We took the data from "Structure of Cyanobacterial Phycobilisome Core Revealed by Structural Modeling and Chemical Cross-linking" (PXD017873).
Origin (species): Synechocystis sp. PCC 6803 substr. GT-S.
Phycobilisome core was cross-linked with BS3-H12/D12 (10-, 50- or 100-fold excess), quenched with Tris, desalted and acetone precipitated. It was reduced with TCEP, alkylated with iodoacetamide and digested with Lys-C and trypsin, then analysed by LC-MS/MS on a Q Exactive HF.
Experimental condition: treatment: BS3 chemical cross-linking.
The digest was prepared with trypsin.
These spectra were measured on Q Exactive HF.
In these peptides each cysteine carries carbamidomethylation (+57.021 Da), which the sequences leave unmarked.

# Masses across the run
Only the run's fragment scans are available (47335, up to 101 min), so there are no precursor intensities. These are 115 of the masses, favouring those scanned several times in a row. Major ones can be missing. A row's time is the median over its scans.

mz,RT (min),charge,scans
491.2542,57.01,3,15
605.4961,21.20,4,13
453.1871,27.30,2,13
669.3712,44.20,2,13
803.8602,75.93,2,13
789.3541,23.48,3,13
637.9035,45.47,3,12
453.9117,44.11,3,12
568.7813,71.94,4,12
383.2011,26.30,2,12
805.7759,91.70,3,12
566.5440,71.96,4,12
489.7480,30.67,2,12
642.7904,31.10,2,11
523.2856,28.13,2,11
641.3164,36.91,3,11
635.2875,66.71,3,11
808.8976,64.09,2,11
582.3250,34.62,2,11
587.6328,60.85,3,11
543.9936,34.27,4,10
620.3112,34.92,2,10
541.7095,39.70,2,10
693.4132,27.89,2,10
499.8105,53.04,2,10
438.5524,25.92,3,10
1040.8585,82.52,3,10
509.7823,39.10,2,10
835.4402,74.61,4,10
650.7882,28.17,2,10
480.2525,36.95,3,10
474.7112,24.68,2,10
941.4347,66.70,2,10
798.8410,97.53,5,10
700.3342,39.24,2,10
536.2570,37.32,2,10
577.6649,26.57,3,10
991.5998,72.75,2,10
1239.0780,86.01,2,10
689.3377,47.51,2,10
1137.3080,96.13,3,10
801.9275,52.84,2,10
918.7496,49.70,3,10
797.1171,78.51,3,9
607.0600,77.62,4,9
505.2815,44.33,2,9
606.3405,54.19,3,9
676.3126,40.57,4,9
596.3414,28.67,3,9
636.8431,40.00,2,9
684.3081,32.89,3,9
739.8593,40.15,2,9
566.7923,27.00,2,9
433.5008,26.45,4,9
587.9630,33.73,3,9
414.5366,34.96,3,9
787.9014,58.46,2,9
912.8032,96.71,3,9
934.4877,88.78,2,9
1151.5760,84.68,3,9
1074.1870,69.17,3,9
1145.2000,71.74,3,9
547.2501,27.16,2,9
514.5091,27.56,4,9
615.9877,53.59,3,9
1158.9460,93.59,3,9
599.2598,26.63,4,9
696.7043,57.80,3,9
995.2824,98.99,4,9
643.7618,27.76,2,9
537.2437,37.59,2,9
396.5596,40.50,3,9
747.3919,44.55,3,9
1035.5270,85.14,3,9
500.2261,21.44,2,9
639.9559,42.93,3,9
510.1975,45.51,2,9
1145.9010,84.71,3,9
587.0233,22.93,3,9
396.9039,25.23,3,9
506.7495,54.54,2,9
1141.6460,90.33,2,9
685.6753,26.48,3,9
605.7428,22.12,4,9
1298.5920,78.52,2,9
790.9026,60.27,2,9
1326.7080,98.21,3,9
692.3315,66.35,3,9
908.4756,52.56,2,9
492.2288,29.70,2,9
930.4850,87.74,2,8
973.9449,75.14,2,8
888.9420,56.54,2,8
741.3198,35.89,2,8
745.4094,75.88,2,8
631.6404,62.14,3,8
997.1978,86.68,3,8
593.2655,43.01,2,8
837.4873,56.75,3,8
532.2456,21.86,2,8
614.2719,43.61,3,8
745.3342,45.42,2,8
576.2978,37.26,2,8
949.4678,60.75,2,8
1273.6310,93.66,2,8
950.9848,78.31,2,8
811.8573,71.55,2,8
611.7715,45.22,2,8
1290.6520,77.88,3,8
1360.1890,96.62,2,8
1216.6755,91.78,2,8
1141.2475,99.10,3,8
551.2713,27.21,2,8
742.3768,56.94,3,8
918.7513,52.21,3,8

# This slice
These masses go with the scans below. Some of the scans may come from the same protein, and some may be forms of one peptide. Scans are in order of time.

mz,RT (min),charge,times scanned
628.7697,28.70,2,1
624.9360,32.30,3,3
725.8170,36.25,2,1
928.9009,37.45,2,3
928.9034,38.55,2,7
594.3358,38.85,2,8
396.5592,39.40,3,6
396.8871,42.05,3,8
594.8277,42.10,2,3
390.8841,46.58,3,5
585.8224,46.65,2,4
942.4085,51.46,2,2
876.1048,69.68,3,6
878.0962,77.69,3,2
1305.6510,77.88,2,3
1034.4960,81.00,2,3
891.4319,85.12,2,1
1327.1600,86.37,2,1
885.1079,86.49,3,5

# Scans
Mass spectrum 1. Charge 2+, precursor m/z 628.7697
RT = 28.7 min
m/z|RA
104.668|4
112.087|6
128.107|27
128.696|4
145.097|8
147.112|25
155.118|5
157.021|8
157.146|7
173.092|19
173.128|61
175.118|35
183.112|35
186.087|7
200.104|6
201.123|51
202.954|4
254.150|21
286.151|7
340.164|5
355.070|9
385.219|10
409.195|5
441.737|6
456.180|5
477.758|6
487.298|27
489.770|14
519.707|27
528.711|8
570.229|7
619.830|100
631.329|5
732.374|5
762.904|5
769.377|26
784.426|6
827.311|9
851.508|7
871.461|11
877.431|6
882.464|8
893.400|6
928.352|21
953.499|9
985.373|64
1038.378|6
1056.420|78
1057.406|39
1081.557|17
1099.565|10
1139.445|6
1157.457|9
Assigned peaks: 147.112 is y1; 409.195 is y3; 827.311 is y6; 928.352 is y7; 985.373 is y8; 1056.420 is y9; 528.711 is y9++; 1157.457 is y10; 201.123 is b2; 519.707 is y9-H2O++; 1139.445 is y10-H2O; 570.229 is y10-H2O++; 183.112 is b2-H2O; 254.150 is b3-H2O; 173.128 is a2; 145.097 is TA-CO internal; 173.092 is TA internal
Assignment: VTAGTCEEMMK (confident)
Source protein: Ribulose bisphosphate carboxylase large chain (cbbL, P54205)

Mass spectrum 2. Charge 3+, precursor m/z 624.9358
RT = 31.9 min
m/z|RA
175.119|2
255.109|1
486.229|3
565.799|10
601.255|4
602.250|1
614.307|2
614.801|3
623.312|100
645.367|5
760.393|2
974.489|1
Assigned peaks: no ion series assigned
Assignment: GHYLNVTAGTCEEM[Oxidation]M[Oxidation]K (possible)
Source protein: Ribulose bisphosphate carboxylase large chain (cbbL, P54205), if the peptide is right

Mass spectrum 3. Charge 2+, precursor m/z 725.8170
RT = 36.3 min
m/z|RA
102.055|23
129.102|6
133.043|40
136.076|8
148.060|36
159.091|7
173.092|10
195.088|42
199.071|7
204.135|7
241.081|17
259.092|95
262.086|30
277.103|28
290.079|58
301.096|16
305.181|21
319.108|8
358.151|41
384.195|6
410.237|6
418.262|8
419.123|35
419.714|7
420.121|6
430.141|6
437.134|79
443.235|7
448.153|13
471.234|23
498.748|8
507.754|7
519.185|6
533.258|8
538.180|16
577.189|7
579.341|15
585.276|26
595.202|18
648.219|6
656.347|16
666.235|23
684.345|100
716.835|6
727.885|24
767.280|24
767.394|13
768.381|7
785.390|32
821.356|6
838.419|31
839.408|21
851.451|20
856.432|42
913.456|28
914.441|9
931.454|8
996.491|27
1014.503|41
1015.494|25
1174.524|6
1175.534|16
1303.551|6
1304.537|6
Assigned peaks: 148.060 is y1; 277.103 is y2; 437.134 is y3; 538.180 is y4; 595.202 is y5; 666.235 is y6; 767.280 is y7; 195.088 is b2; 358.151 is b3; 471.234 is b4; 585.276 is b5; 684.345 is b6; 785.390 is b7; 856.432 is b8; 913.456 is b9; 1014.503 is b10; 507.754 is b10++; 1174.524 is b11; 1303.551 is b12; 259.092 is y2-H2O; 419.123 is y3-H2O; 577.189 is y5-H2O; 648.219 is y6-H2O; 767.394 is b7-H2O; 384.195 is b7-H2O++; 838.419 is b8-H2O; 839.408 is b8-NH3; 419.714 is b8-H2O++; 996.491 is b10-H2O; 498.748 is b10-H2O++; 656.347 is a6; 173.092 is TA internal; 262.086 is TC internal; 290.079 is CE internal; 301.096 is GTC-H2O internal; 319.108 is GTC internal; 102.055 is immonium E; 133.043 is immonium C(cam); 136.076 is immonium Y
Assignment: GHYLNVTAGTCEE (confident)
Source protein: Ribulose bisphosphate carboxylase large chain (cbbL, P54205)

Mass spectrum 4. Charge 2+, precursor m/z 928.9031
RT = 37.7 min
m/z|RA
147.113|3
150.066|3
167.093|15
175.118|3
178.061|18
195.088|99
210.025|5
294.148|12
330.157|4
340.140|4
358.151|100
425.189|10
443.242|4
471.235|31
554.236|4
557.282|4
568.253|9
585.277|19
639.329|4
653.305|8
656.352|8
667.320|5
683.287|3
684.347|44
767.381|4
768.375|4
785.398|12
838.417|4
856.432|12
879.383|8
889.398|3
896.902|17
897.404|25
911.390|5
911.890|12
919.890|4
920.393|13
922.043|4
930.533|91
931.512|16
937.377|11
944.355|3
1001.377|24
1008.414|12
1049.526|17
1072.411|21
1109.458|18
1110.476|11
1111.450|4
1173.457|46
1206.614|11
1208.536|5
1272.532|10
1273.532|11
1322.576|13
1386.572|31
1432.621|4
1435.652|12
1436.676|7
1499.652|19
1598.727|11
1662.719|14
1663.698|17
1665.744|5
Against scan 3, this peptide measures about 406.17 Da heavier. The peaks in common include that scan's b2, b3, b4, b5, b6, b7 and b8. Shifted by that mass: scan 3's y1 to 554.236 (y4 here), y4 to 944.355 (y7 here), y5 to 1001.377 (y8 here), y6 to 1072.411 (y9 here), y7 to 1173.457 (y10 here).
Assigned peaks: 147.113 is y1; 294.148 is y2; 425.189 is y3; 554.236 is y4; 944.355 is y7; 1001.377 is y8; 1072.411 is y9; 1173.457 is y10; 1272.532 is y11; 1386.572 is y12; 1499.652 is y13; 1662.719 is y14; 195.088 is b2; 358.151 is b3; 471.235 is b4; 585.277 is b5; 684.347 is b6; 785.398 is b7; 856.432 is b8; 1432.621 is b13; 937.377 is y8-CH4SO; 1008.414 is y9-CH4SO; 1109.458 is y10-CH4SO; 1208.536 is y11-CH4SO; 1322.576 is y12-CH4SO; 1435.652 is y13-CH4SO; 1598.727 is y14-CH4SO; 340.140 is b3-H2O; 568.253 is b5-NH3; 667.320 is b6-NH3; 767.381 is b7-H2O; 768.375 is b7-NH3; 838.417 is b8-H2O; 167.093 is a2; 330.157 is a3; 443.242 is a4; 557.282 is a5; 656.352 is a6; 896.902 is precursor-CH4SO++; 919.890 is precursor-H2O++; 920.393 is precursor-NH3++; 897.404 is precursor-CH4SO++ M+1; 1273.532 is y11 M+1
Assignment: GHYLNVTAGTCEEMM[Oxidation]K (probable)
Source protein: Ribulose bisphosphate carboxylase large chain (cbbL, P54205)

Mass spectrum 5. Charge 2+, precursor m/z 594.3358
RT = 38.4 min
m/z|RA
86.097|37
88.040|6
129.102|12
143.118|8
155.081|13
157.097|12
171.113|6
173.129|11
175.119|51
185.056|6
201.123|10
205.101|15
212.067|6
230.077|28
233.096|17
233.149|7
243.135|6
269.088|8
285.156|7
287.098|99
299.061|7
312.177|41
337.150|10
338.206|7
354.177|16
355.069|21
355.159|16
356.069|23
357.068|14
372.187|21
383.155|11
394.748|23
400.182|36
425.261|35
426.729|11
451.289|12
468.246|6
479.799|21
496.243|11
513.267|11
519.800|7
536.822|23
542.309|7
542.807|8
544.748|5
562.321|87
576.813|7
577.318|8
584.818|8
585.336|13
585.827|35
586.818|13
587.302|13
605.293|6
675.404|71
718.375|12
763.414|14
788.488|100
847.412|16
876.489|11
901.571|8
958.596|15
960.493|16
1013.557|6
Assigned peaks: 175.119 is y1; 312.177 is y2; 425.261 is y3; 562.321 is y4; 675.404 is y5; 338.206 is y5++; 788.488 is y6; 394.748 is y6++; 901.571 is y7; 451.289 is y7++; 958.596 is y8; 479.799 is y8++; 536.822 is y9++; 230.077 is b2; 287.098 is b3; 400.182 is b4; 513.267 is b5; 763.414 is b7; 876.489 is b8; 1013.557 is b9; 212.067 is b2-H2O; 269.088 is b3-H2O; 383.155 is b4-NH3; 496.243 is b5-NH3; 88.040 is a1; 372.187 is a4; 585.336 is precursor-H2O++; 585.827 is precursor-NH3++; 143.118 is GI-CO internal; 171.113 is GI internal; 285.156 is NGI internal; 86.097 is immonium L/I
Assignment: DNGILLHIHR (confident)
Source protein: Ribulose bisphosphate carboxylase large chain (cbbL, P54205)

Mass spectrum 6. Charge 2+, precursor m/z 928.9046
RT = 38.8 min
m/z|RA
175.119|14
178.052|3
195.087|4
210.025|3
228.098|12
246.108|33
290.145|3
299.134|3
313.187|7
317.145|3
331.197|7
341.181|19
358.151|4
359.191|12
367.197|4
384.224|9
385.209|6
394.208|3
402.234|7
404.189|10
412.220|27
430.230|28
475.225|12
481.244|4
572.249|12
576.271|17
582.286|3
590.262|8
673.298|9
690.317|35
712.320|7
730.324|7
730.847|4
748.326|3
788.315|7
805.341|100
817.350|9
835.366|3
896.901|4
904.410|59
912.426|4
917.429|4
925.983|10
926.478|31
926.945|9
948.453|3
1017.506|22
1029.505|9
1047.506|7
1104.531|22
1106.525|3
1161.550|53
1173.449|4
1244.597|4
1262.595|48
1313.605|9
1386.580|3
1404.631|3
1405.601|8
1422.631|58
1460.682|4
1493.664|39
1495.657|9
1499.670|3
Same precursor as scan 4. A modification may sit on another residue here, which would move the fragments between the two sites. Recurring here: that scan's b2, b3, y10, y12 and y13.
Assigned peaks: 1173.449 is y10; 1386.580 is y12; 1499.670 is y13; 195.087 is b2; 358.151 is b3; 896.901 is precursor-CH4SO++
Assignment: GHYLNVTAGTCEEM[Oxidation]MK (possible); alternatively GHYLNVTAGTCEEMM[Oxidation]K (unlikely)
Localization is not certain.
Source protein: Ribulose bisphosphate carboxylase large chain (cbbL, P54205)

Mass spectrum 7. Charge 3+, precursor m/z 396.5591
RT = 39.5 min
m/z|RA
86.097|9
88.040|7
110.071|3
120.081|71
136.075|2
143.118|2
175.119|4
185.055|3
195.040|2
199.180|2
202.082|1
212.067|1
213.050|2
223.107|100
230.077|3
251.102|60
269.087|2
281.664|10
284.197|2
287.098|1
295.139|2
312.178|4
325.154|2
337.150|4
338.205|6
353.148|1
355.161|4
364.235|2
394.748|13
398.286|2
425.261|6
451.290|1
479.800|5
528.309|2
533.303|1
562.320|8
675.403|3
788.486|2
Same neutral mass as scan 5, at another charge. Shared peaks include that scan's y3, y4, y5, y5++, y6, y6++, y7++ and y8++.
Assigned peaks: 175.119 is y1; 312.178 is y2; 425.261 is y3; 562.320 is y4; 281.664 is y4++; 675.403 is y5; 338.205 is y5++; 788.486 is y6; 394.748 is y6++; 451.290 is y7++; 479.800 is y8++; 230.077 is b2; 287.098 is b3; 528.309 is y9-NH3++; 212.067 is b2-H2O; 213.050 is b2-NH3; 269.087 is b3-H2O; 88.040 is a1; 202.082 is a2; 284.197 is GIL internal; 364.235 is LLH internal; 86.097 is immonium L/I; 110.071 is immonium H
Assignment: DNGILLHIHR (confident)
Source protein: Ribulose bisphosphate carboxylase large chain (cbbL, P54205)

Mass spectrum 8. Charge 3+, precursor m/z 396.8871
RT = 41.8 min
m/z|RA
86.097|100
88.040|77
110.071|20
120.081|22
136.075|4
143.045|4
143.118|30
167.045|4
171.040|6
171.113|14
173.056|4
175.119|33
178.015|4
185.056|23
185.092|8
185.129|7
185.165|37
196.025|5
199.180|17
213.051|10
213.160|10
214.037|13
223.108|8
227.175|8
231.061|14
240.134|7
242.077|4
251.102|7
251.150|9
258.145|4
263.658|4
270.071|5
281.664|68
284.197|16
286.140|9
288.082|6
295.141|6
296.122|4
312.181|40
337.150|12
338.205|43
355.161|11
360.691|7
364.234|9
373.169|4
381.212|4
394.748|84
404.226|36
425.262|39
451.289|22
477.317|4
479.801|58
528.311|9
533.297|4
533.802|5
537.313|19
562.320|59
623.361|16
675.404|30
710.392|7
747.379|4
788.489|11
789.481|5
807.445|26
Compared with scan 5, this peptide measures about 0.98 Da heavier. Shared peaks include that scan's y3, y4, y5, y5++, y6, y6++, y7++ and y8++. Shifted by that mass, divided by the ion's charge: that scan's b2 to 231.061, b3 to 288.082, y9++ to 537.313.
Assigned peaks: 175.119 is y1; 312.181 is y2; 425.262 is y3; 562.320 is y4; 281.664 is y4++; 675.404 is y5; 338.205 is y5++; 788.489 is y6; 394.748 is y6++; 451.289 is y7++; 479.801 is y8++; 537.313 is y9++; 231.061 is b2; 288.082 is b3; 213.051 is b2-H2O; 214.037 is b2-NH3; 270.071 is b3-H2O; 88.040 is a1; 143.118 is GI-CO internal; 171.113 is GI internal; 173.056 is N[Deamidated]G internal; 199.180 is IL-CO internal; 227.175 is IL internal; 251.150 is LH internal; 284.197 is GIL internal; 286.140 is N[Deamidated]GI internal; 364.234 is LLH internal; 477.317 is ILLH internal; 86.097 is immonium L/I; 110.071 is immonium H
Assignment: DN[Deamidated]GILLHIHR (confident)
Source protein: Ribulose bisphosphate carboxylase large chain (cbbL, P54205)

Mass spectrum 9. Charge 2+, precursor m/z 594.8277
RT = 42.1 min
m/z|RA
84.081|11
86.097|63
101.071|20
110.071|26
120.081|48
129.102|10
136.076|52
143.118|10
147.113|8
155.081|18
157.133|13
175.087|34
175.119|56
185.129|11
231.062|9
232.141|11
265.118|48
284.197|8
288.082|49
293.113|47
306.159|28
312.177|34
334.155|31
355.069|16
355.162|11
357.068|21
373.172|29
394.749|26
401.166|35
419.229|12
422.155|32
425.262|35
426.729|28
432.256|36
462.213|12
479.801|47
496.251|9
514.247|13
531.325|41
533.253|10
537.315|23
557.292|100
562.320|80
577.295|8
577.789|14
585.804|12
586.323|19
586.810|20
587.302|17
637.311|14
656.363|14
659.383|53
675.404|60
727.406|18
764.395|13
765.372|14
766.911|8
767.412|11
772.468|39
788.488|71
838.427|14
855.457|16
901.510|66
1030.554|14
The same neutral mass as scan 8, at another charge and at about the same time. The peaks in common include scan 8's y2, y3, y4, y5, y6, y6++, y8++ and y9++.
Assigned peaks: 175.119 is y1; 312.177 is y2; 425.262 is y3; 562.320 is y4; 675.404 is y5; 788.488 is y6; 394.749 is y6++; 479.801 is y8++; 537.315 is y9++; 231.062 is b2; 288.082 is b3; 401.166 is b4; 514.247 is b5; 764.395 is b7; 373.172 is a4; 284.197 is GIL internal; 86.097 is immonium L/I; 110.071 is immonium H
Assignment: DN[Deamidated]GILLHIHR (confident)
Source protein: Ribulose bisphosphate carboxylase large chain (cbbL, P54205)

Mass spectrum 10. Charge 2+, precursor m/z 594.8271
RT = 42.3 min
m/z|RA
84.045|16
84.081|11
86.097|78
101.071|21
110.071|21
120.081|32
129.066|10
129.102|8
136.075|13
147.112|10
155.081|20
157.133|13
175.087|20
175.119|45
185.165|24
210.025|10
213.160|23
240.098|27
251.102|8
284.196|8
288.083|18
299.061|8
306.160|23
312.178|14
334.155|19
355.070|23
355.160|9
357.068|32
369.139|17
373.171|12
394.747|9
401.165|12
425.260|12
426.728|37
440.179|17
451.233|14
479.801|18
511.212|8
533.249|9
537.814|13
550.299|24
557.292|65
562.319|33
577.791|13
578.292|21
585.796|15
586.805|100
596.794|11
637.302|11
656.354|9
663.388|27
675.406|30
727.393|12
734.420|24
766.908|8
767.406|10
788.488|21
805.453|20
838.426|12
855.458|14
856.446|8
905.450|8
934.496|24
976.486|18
Same neutral mass as scan 8, in a different charge state. Shared peaks include that scan's y1, y2, y3, y4, y5, y6, y6++ and y8++.
Assigned peaks: 175.119 is y1; 312.178 is y2; 425.260 is y3; 562.319 is y4; 675.406 is y5; 788.488 is y6; 394.747 is y6++; 479.801 is y8++; 288.083 is b3; 401.165 is b4; 373.171 is a4; 284.196 is GIL internal; 86.097 is immonium L/I; 110.071 is immonium H
Assignment: DN[Deamidated]GILLHIHR (confident)
Source protein: Ribulose bisphosphate carboxylase large chain (cbbL, P54205)

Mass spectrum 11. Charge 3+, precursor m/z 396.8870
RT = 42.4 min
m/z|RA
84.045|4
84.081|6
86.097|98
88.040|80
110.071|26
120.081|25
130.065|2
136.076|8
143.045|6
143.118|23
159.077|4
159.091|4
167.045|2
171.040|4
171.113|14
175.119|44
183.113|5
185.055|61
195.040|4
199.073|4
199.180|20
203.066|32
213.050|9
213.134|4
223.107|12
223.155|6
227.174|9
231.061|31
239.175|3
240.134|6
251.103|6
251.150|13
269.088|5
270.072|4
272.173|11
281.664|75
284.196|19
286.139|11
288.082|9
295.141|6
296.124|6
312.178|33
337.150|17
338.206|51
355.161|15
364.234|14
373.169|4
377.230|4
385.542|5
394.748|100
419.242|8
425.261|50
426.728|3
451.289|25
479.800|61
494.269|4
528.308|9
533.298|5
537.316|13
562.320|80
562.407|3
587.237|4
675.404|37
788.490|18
The same precursor as scan 8. The peaks in common include that scan's y4++, y5, y5++, y6, y6++, y7++, y8++ and y9++.
Assigned peaks: 175.119 is y1; 312.178 is y2; 425.261 is y3; 213.134 is y3++; 562.320 is y4; 281.664 is y4++; 675.404 is y5; 338.206 is y5++; 788.490 is y6; 394.748 is y6++; 451.289 is y7++; 479.800 is y8++; 537.316 is y9++; 231.061 is b2; 288.082 is b3; 213.050 is b2-H2O; 270.072 is b3-H2O; 88.040 is a1; 203.066 is a2; 143.118 is GI-CO internal; 171.113 is GI internal; 199.180 is IL-CO internal; 223.155 is LH-CO internal; 227.174 is IL internal; 251.150 is LH internal; 284.196 is GIL internal; 286.139 is N[Deamidated]GI internal; 364.234 is LLH internal; 86.097 is immonium L/I; 110.071 is immonium H
Assignment: DN[Deamidated]GILLHIHR (confident)
Source protein: Ribulose bisphosphate carboxylase large chain (cbbL, P54205)

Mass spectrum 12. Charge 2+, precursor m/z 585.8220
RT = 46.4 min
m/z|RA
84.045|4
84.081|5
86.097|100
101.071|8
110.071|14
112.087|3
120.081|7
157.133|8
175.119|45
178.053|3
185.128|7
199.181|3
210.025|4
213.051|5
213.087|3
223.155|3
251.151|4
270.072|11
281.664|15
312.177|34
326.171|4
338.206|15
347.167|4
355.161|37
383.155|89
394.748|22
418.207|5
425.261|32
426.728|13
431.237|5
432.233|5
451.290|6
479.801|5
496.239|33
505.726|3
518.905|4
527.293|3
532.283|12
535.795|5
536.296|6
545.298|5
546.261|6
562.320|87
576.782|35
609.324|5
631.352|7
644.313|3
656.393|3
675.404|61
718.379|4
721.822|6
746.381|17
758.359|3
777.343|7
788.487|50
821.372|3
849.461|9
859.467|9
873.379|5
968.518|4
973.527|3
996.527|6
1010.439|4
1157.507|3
Compared with scan 7, this peptide measures about 17.03 Da lighter. The peaks in common include that scan's y3, y4, y5, y5++, y6, y6++, y7++ and y8++. Moved by the same mass: that scan's b2 to 213.051, b3 to 270.072.
Assigned peaks: 175.119 is y1; 312.177 is y2; 425.261 is y3; 562.320 is y4; 675.404 is y5; 338.206 is y5++; 788.487 is y6; 394.748 is y6++; 451.290 is y7++; 479.801 is y8++; 213.051 is b2; 270.072 is b3; 383.155 is b4; 496.239 is b5; 609.324 is b6; 746.381 is b7; 859.467 is b8; 996.527 is b9; 545.298 is y4-NH3; 355.161 is a4; 223.155 is LH-CO internal; 251.151 is LH internal; 86.097 is immonium L/I; 110.071 is immonium H; 112.087 is immonium R-NH3
Assignment: DN[Ammonia-loss]GILLHIHR (likely)
Source protein: Ribulose bisphosphate carboxylase large chain (cbbL, P54205), if the peptide is right

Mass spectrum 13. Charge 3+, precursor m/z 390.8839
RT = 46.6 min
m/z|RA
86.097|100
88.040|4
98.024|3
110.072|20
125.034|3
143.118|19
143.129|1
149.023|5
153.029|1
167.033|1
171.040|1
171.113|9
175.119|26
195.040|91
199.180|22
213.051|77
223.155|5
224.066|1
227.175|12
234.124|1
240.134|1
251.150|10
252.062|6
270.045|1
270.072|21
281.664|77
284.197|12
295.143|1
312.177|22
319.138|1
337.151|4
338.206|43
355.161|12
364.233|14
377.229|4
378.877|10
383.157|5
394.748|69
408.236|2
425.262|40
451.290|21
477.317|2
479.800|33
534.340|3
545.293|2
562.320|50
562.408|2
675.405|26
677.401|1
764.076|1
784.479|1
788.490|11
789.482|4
Against scan 7, the neutral mass is about 17.03 Da lighter. The peaks in common include that scan's y4, y4++, y5, y5++, y6, y6++, y7++ and y8++. Shifted by that mass: that scan's b2 to 213.051, b3 to 270.072.
Assigned peaks: 175.119 is y1; 312.177 is y2; 425.262 is y3; 562.320 is y4; 281.664 is y4++; 675.405 is y5; 338.206 is y5++; 788.490 is y6; 394.748 is y6++; 451.290 is y7++; 479.800 is y8++; 213.051 is b2; 270.072 is b3; 383.157 is b4; 408.236 is y3-NH3; 545.293 is y4-NH3; 195.040 is b2-H2O; 252.062 is b3-H2O; 88.040 is a1; 355.161 is a4; 143.118 is GI-CO internal; 171.113 is GI internal; 199.180 is IL-CO internal; 223.155 is LH-CO internal; 227.175 is IL internal; 251.150 is LH internal; 284.197 is GIL internal; 364.233 is LLH internal; 477.317 is ILLH internal; 86.097 is immonium L/I; 110.072 is immonium H
Assignment: DN[Ammonia-loss]GILLHIHR (likely)
Source protein: Ribulose bisphosphate carboxylase large chain (cbbL, P54205), if the peptide is right

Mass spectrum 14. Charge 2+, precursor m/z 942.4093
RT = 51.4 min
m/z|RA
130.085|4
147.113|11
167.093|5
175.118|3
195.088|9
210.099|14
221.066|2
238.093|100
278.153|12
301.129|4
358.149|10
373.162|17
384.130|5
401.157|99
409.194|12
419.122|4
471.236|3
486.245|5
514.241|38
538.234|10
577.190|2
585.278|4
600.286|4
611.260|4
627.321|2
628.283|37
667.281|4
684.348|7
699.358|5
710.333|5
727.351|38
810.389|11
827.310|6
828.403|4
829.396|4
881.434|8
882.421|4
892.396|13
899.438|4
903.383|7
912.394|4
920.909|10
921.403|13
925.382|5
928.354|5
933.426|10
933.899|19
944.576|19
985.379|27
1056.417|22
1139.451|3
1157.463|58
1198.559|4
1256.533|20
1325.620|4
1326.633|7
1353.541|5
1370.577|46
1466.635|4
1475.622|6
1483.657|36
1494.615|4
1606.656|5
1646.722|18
Against scan 1, this peptide measures about 627.28 Da heavier. The peaks in common include scan 1's y1, y3, y6, y7, y8, y9 and y10. Moved by the same mass: that scan's b2 to 828.403 (b7 here).
Assigned peaks: 147.113 is y1; 278.153 is y2; 409.194 is y3; 538.234 is y4; 667.281 is y5; 827.310 is y6; 928.354 is y7; 985.379 is y8; 1056.417 is y9; 1157.463 is y10; 1256.533 is y11; 1370.577 is y12; 1483.657 is y13; 1646.722 is y14; 892.396 is y15++; 238.093 is b2; 401.157 is b3; 514.241 is b4; 628.283 is b5; 727.351 is b6; 828.403 is b7; 899.438 is b8; 1475.622 is b13; 1606.656 is b14; 130.085 is y1-NH3; 1139.451 is y10-H2O; 1353.541 is y12-NH3; 1466.635 is y13-NH3; 611.260 is b5-NH3; 810.389 is b7-H2O; 881.434 is b8-H2O; 210.099 is a2; 373.162 is a3; 486.245 is a4; 600.286 is a5; 699.358 is a6; 933.899 is precursor-NH3++; 301.129 is HY internal; 419.122 is CEE internal
Assignment: [Carbamyl]-GHYLNVTAGTCEEMMK (probable)
Source protein: Ribulose bisphosphate carboxylase large chain (cbbL, P54205)

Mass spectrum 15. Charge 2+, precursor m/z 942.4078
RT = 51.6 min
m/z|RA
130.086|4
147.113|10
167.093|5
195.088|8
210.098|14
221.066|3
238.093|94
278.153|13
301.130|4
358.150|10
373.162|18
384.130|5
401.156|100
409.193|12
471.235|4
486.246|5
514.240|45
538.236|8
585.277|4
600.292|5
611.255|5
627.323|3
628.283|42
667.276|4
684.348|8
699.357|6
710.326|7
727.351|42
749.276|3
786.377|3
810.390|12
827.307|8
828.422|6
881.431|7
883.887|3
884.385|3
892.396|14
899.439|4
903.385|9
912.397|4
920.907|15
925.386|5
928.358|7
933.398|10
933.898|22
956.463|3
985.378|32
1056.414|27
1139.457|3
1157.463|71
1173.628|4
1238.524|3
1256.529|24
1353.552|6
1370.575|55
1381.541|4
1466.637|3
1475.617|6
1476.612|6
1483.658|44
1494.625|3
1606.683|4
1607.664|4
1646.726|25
Same precursor as scan 14 and at about the same time. Recurring here: scan 14's y8, y9, y10, y11, y12, y13, y14 and y15++.
Assigned peaks: 147.113 is y1; 278.153 is y2; 409.193 is y3; 538.236 is y4; 667.276 is y5; 827.307 is y6; 928.358 is y7; 985.378 is y8; 1056.414 is y9; 1157.463 is y10; 1256.529 is y11; 1370.575 is y12; 1483.658 is y13; 1646.726 is y14; 892.396 is y15++; 238.093 is b2; 401.156 is b3; 514.240 is b4; 628.283 is b5; 727.351 is b6; 899.439 is b8; 956.463 is b9; 1475.617 is b13; 130.086 is y1-NH3; 1139.457 is y10-H2O; 1238.524 is y11-H2O; 1353.552 is y12-NH3; 1466.637 is y13-NH3; 883.887 is y15-NH3++; 611.255 is b5-NH3; 710.326 is b6-NH3; 810.390 is b7-H2O; 881.431 is b8-H2O; 210.098 is a2; 373.162 is a3; 486.246 is a4; 600.292 is a5; 699.357 is a6; 933.398 is precursor-H2O++; 933.898 is precursor-NH3++; 301.130 is HY internal; 884.385 is y15-NH3++ M+1; 1476.612 is b13 M+1
Assignment: [Carbamyl]-GHYLNVTAGTCEEMMK (probable)
Source protein: Ribulose bisphosphate carboxylase large chain (cbbL, P54205)

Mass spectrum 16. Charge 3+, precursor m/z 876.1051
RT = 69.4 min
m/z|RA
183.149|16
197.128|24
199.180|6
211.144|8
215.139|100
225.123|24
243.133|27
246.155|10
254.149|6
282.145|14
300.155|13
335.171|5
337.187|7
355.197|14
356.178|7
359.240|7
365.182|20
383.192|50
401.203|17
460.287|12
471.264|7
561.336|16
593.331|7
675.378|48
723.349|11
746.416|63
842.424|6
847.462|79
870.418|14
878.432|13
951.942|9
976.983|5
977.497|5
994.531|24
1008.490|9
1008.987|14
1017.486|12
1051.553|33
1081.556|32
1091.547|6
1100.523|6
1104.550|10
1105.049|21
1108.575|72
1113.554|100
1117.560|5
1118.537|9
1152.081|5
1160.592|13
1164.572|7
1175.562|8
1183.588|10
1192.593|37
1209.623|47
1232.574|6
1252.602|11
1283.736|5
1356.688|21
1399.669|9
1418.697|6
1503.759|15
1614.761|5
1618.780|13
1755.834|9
Assigned peaks: 246.155 is y2; 359.240 is y3; 460.287 is y4; 561.336 is y5; 675.378 is y6; 746.416 is y7; 847.462 is y8; 994.531 is y9; 1051.553 is y10; 1108.575 is y11; 1209.623 is y12; 1356.688 is y13; 1503.759 is y14; 1618.780 is y15; 1755.834 is y16; 878.432 is y16++; 951.942 is y17++; 1008.490 is y18++; 1113.554 is y20++; 1192.593 is y22++; 243.133 is b2; 300.155 is b3; 401.203 is b4; 977.497 is y9-NH3; 1091.547 is y11-NH3; 1081.556 is y20-CH4SO++; 1104.550 is y20-H2O++; 1105.049 is y20-NH3++; 1160.592 is y22-CH4SO++; 1183.588 is y22-H2O++; 225.123 is b2-H2O; 282.145 is b3-H2O; 383.192 is b4-H2O; 593.331 is b6-H2O; 1252.602 is b11-H2O; 1399.669 is b12-H2O; 1614.761 is b15-H2O; 215.139 is a2; 183.149 is PI-CO internal; 211.144 is PI internal; 471.264 is PIIM[Oxidation] internal; 723.349 is PIIM[Oxidation]HD internal; 1008.987 is y18++ M+1
Assignment: EIGTPIIM[Oxidation]HDFFTGGFTANTTLAR (confident)
Source protein: Ribulose bisphosphate carboxylase large chain (cbbL, P54205)

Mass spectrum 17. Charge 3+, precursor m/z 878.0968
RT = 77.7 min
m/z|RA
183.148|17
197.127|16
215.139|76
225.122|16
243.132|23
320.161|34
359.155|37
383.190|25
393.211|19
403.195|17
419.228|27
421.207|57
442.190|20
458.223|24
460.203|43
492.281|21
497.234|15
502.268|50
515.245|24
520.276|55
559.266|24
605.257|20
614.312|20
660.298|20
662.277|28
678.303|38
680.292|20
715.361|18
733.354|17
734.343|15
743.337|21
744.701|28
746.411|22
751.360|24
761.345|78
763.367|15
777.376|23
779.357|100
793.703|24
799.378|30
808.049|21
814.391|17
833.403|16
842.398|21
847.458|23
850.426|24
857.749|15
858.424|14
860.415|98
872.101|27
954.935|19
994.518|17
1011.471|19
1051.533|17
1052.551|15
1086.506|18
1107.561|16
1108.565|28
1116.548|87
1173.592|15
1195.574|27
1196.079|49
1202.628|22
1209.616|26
Assigned peaks: no ion series assigned
Assignment: no reliable match

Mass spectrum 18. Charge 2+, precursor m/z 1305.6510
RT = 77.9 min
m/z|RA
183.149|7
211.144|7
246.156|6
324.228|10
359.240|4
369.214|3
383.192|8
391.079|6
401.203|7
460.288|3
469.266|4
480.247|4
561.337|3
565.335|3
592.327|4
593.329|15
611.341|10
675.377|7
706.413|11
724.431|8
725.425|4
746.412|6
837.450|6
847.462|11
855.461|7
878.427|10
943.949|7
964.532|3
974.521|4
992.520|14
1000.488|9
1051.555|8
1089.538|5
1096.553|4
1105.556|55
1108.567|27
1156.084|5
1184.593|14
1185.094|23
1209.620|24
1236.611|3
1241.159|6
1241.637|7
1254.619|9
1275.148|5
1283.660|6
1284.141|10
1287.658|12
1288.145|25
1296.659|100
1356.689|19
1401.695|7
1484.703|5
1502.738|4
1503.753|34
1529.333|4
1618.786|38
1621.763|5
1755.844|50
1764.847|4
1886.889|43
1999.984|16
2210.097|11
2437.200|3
Relative to scan 16, the neutral mass is about 16.01 Da lighter. Recurring here: scan 16's y10, y11, y12, y13, y14, y15, y16 and y16++. Shifted by that mass, divided by the ion's charge: scan 16's y17++ to 943.949, y18++ to 1000.488, y20++ to 1105.556, y22++ to 1184.593.
Assigned peaks: 246.156 is y2; 359.240 is y3; 460.288 is y4; 561.337 is y5; 675.377 is y6; 746.412 is y7; 847.462 is y8; 1051.555 is y10; 1108.567 is y11; 1209.620 is y12; 1356.689 is y13; 1503.753 is y14; 1618.786 is y15; 1755.844 is y16; 878.427 is y16++; 1886.889 is y17; 943.949 is y17++; 1999.984 is y18; 1000.488 is y18++; 2210.097 is y20; 1105.556 is y20++; 1156.084 is y21++; 1184.593 is y22++; 401.203 is b4; 611.341 is b6; 724.431 is b7; 855.461 is b8; 992.520 is b9; 1254.619 is b11; 1401.695 is b12; 1502.738 is b13; 1096.553 is y20-H2O++; 383.192 is b4-H2O; 480.247 is b5-H2O; 593.329 is b6-H2O; 706.413 is b7-H2O; 837.450 is b8-H2O; 974.521 is b9-H2O; 1089.538 is b10-H2O; 1236.611 is b11-H2O; 964.532 is a9; 1296.659 is precursor-H2O++; 183.149 is PI-CO internal; 211.144 is PI internal; 324.228 is PII internal; 369.214 is IGTP internal; 592.327 is PIIMH internal; 1185.094 is y22++ M+1
Assignment: EIGTPIIMHDFFTGGFTANTTLAR (confident)
Source protein: Ribulose bisphosphate carboxylase large chain (cbbL, P54205)

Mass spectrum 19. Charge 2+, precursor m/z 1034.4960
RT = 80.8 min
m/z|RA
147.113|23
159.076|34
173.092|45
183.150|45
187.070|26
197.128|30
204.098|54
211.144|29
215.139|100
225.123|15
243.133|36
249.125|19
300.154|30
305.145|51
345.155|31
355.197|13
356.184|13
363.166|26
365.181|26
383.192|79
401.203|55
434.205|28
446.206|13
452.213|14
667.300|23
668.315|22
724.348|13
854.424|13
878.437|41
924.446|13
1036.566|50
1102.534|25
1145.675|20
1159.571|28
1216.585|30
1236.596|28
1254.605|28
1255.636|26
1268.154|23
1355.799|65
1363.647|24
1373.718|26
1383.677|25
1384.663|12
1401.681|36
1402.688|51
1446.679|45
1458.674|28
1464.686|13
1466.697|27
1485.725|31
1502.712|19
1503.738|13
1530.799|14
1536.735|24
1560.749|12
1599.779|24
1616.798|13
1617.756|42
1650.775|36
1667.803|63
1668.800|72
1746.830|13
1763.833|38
Against scan 18, the neutral mass is about 542.31 Da lighter. The peaks in common include that scan's b4, b11, b12 and b13. Shifted by that mass: that scan's y7 to 204.098 (y2 here), y8 to 305.145 (y3 here), y12 to 667.300 (y7 here), y20 to 1667.803 (y15 here).
Assigned peaks: 204.098 is y2; 305.145 is y3; 452.213 is y4; 667.300 is y7; 1667.803 is y15; 243.133 is b2; 300.154 is b3; 401.203 is b4; 1254.605 is b11; 1401.681 is b12; 1502.712 is b13; 1616.798 is b15; 1763.833 is b16; 187.070 is y2-NH3; 434.205 is y4-H2O; 1650.775 is y15-NH3; 225.123 is b2-H2O; 383.192 is b4-H2O; 1236.596 is b11-H2O; 1383.677 is b12-H2O; 215.139 is a2; 159.076 is GT internal; 173.092 is TA internal; 183.150 is PI-CO internal; 211.144 is PI internal; 249.125 is FT internal; 363.166 is FTGG internal; 1402.688 is b12 M+1; 1668.800 is y15 M+1
Assignment: EIGTPIIMHDFFTGGFTAN (confident)
Source protein: Ribulose bisphosphate carboxylase large chain (cbbL, P54205)

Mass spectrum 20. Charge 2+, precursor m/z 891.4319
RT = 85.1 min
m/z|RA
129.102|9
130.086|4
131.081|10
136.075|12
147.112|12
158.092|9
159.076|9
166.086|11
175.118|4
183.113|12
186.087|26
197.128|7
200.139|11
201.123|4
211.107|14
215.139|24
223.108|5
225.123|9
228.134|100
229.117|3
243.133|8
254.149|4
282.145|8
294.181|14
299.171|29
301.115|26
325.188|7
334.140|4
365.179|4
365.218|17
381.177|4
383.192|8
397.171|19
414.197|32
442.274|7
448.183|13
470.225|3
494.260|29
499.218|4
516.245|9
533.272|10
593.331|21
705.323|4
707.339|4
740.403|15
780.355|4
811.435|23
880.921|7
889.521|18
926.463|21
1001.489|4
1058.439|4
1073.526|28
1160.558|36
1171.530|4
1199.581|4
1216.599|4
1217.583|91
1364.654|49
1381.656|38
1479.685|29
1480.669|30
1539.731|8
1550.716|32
Against scan 19, the neutral mass is about 286.13 Da lighter. The peaks in common include scan 19's b2. Shifted by that mass: scan 19's y4 to 166.086 (y1 here), y7 to 381.177 (y4 here), y15 to 1381.656 (y12 here).
Assigned peaks: 166.086 is y1; 223.108 is y2; 381.177 is y4; 1058.439 is y9; 1171.530 is y10; 1381.656 is y12; 1539.731 is y14; 243.133 is b2; 225.123 is b2-H2O; 282.145 is b3-H2O; 383.192 is b4-H2O; 593.331 is b6-H2O; 215.139 is a2
Assignment: EIGTPIIMHDFFTGGF (probable)
Source protein: Ribulose bisphosphate carboxylase large chain (cbbL, P54205)

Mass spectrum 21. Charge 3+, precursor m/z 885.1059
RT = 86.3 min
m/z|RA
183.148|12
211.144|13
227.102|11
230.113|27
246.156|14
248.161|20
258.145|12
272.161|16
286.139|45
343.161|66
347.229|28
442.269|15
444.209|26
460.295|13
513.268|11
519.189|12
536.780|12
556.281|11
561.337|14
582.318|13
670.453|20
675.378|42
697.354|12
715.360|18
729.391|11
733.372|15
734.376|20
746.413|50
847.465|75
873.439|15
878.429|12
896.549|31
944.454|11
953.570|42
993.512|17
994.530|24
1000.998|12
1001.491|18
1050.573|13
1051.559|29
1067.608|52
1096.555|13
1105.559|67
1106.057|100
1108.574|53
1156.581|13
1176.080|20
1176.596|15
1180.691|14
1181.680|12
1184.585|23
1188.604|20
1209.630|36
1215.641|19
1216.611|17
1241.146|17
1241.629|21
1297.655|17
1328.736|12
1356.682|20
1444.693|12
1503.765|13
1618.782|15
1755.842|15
Relative to scan 18, this peptide measures about 43.01 Da heavier. The peaks in common include that scan's y12, y13, y14, y15, y16, y16++, y20++ and y22++. Moved by the same mass: that scan's b4 to 444.209, b12 to 1444.693.
Assigned peaks: 246.156 is y2; 460.295 is y4; 561.337 is y5; 675.378 is y6; 746.413 is y7; 847.465 is y8; 994.530 is y9; 1051.559 is y10; 1108.574 is y11; 1209.630 is y12; 1356.682 is y13; 1503.765 is y14; 1618.782 is y15; 1755.842 is y16; 878.429 is y16++; 1105.559 is y20++; 1184.585 is y22++; 1241.146 is y23++; 286.139 is b2; 343.161 is b3; 444.209 is b4; 1444.693 is b12; 442.269 is y4-H2O; 729.391 is y7-NH3; 1096.555 is y20-H2O++; 1176.080 is y22-NH3++; 258.145 is a2; 183.148 is PI-CO internal; 211.144 is PI internal; 272.161 is IGT internal; 1106.057 is y20++ M+1
Assignment: [Carbamyl]-EIGTPIIMHDFFTGGFTANTTLAR (probable)
Source protein: Ribulose bisphosphate carboxylase large chain (cbbL, P54205)

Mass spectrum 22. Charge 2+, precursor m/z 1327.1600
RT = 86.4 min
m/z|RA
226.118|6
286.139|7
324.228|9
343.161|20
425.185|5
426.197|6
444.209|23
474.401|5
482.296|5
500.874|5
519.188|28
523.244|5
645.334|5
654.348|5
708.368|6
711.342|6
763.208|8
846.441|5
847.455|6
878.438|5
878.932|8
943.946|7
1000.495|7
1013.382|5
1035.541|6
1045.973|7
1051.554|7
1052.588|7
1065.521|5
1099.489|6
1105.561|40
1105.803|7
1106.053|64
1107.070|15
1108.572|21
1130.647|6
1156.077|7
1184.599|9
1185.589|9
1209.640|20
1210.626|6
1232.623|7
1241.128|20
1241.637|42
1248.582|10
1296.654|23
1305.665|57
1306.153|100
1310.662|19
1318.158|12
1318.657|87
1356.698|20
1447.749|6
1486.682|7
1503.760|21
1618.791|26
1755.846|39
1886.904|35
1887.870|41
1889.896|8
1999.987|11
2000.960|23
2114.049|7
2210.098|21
Same neutral mass as scan 21, at another charge and at about the same time. Shared peaks include that scan's y13, y14, y15, y16, y16++, y20++, y22++ and y23++.
Assigned peaks: 847.455 is y8; 1051.554 is y10; 1108.572 is y11; 1209.640 is y12; 1356.698 is y13; 1503.760 is y14; 1618.791 is y15; 1755.846 is y16; 878.438 is y16++; 1886.904 is y17; 943.946 is y17++; 1999.987 is y18; 1000.495 is y18++; 2210.098 is y20; 1105.561 is y20++; 1156.077 is y21++; 1184.599 is y22++; 1241.128 is y23++; 286.139 is b2; 343.161 is b3; 444.209 is b4; 654.348 is b6; 1035.541 is b9; 1232.623 is y23-NH3++; 426.197 is b4-H2O; 523.244 is b5-H2O; 1889.896 is b17-H2O; 1318.158 is precursor-H2O++; 1318.657 is precursor-NH3++; 324.228 is PII internal; 878.932 is y16++ M+1; 1106.053 is y20++ M+1; 1241.637 is y23++ M+1
Assignment: [Carbamyl]-EIGTPIIMHDFFTGGFTANTTLAR (probable)
Source protein: Ribulose bisphosphate carboxylase large chain (cbbL, P54205)

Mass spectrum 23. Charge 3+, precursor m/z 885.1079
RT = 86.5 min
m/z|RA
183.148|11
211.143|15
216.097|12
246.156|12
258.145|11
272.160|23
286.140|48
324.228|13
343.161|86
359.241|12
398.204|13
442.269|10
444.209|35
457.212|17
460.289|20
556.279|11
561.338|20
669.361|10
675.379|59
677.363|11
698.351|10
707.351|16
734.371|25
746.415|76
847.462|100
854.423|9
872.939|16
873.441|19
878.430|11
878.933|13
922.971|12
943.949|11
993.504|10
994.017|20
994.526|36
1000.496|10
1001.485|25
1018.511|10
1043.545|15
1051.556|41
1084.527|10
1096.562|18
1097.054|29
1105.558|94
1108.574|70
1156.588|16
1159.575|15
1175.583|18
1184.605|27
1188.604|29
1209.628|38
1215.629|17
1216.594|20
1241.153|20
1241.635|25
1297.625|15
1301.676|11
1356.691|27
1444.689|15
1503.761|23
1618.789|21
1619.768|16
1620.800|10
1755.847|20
The same neutral mass as scan 22, at another charge and at about the same time. Shared peaks include scan 22's y14, y15, y16, y16++, y17++, y18++, y20++ and y22++.
Assigned peaks: 246.156 is y2; 359.241 is y3; 460.289 is y4; 561.338 is y5; 675.379 is y6; 746.415 is y7; 847.462 is y8; 994.526 is y9; 1051.556 is y10; 1108.574 is y11; 1209.628 is y12; 1356.691 is y13; 1503.761 is y14; 1618.789 is y15; 1755.847 is y16; 878.430 is y16++; 943.949 is y17++; 1000.496 is y18++; 1105.558 is y20++; 1184.605 is y22++; 286.140 is b2; 343.161 is b3; 444.209 is b4; 1297.625 is b11; 1444.689 is b12; 1096.562 is y20-H2O++; 1097.054 is y20-NH3++; 1175.583 is y22-H2O++; 258.145 is a2; 183.148 is PI-CO internal; 211.143 is PI internal; 216.097 is NT internal; 272.160 is IGT internal; 324.228 is PII internal; 707.351 is PIIMHD internal; 878.933 is y16++ M+1
Assignment: [Carbamyl]-EIGTPIIMHDFFTGGFTANTTLAR (probable)
Source protein: Ribulose bisphosphate carboxylase large chain (cbbL, P54205)

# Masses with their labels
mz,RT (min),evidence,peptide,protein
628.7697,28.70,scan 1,VTAGTCEEMMK,cbbL
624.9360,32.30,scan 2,GHYLNVTAGTCEEM[Oxidation]M[Oxidation]K (uncertain),"cbbL, if the peptide is right"
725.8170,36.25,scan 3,GHYLNVTAGTCEE,cbbL
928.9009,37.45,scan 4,GHYLNVTAGTCEEMM[Oxidation]K,cbbL
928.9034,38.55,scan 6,GHYLNVTAGTCEEM[Oxidation]MK (site uncertain),cbbL
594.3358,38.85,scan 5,DNGILLHIHR,cbbL
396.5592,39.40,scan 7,DNGILLHIHR,cbbL
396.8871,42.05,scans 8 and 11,DN[Deamidated]GILLHIHR,cbbL
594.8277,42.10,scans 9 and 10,DN[Deamidated]GILLHIHR,cbbL
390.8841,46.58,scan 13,DN[Ammonia-loss]GILLHIHR (uncertain),"cbbL, if the peptide is right"
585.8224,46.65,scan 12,DN[Ammonia-loss]GILLHIHR (uncertain),"cbbL, if the peptide is right"
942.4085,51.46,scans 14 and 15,[Carbamyl]-GHYLNVTAGTCEEMMK,cbbL
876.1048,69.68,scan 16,EIGTPIIM[Oxidation]HDFFTGGFTANTTLAR,cbbL
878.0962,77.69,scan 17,unknown,-
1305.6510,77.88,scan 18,EIGTPIIMHDFFTGGFTANTTLAR,cbbL
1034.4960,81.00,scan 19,EIGTPIIMHDFFTGGFTAN,cbbL
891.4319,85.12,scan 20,EIGTPIIMHDFFTGGF,cbbL
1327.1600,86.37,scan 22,[Carbamyl]-EIGTPIIMHDFFTGGFTANTTLAR,cbbL
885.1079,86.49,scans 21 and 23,[Carbamyl]-EIGTPIIMHDFFTGGFTANTTLAR,cbbL

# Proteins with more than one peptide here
- Scans 1, 3, 4, 5, 6, 7, 8, 9, 10, 11, 14, 15, 16, 18, 19, 20, 21, 22 and 23: 7 peptides of Ribulose bisphosphate carboxylase large chain (cbbL, P54205). These scans cover residues 232-247, 254-277 and 281-290 of its 470 residues. Scans 2, 12 and 13 may belong here too.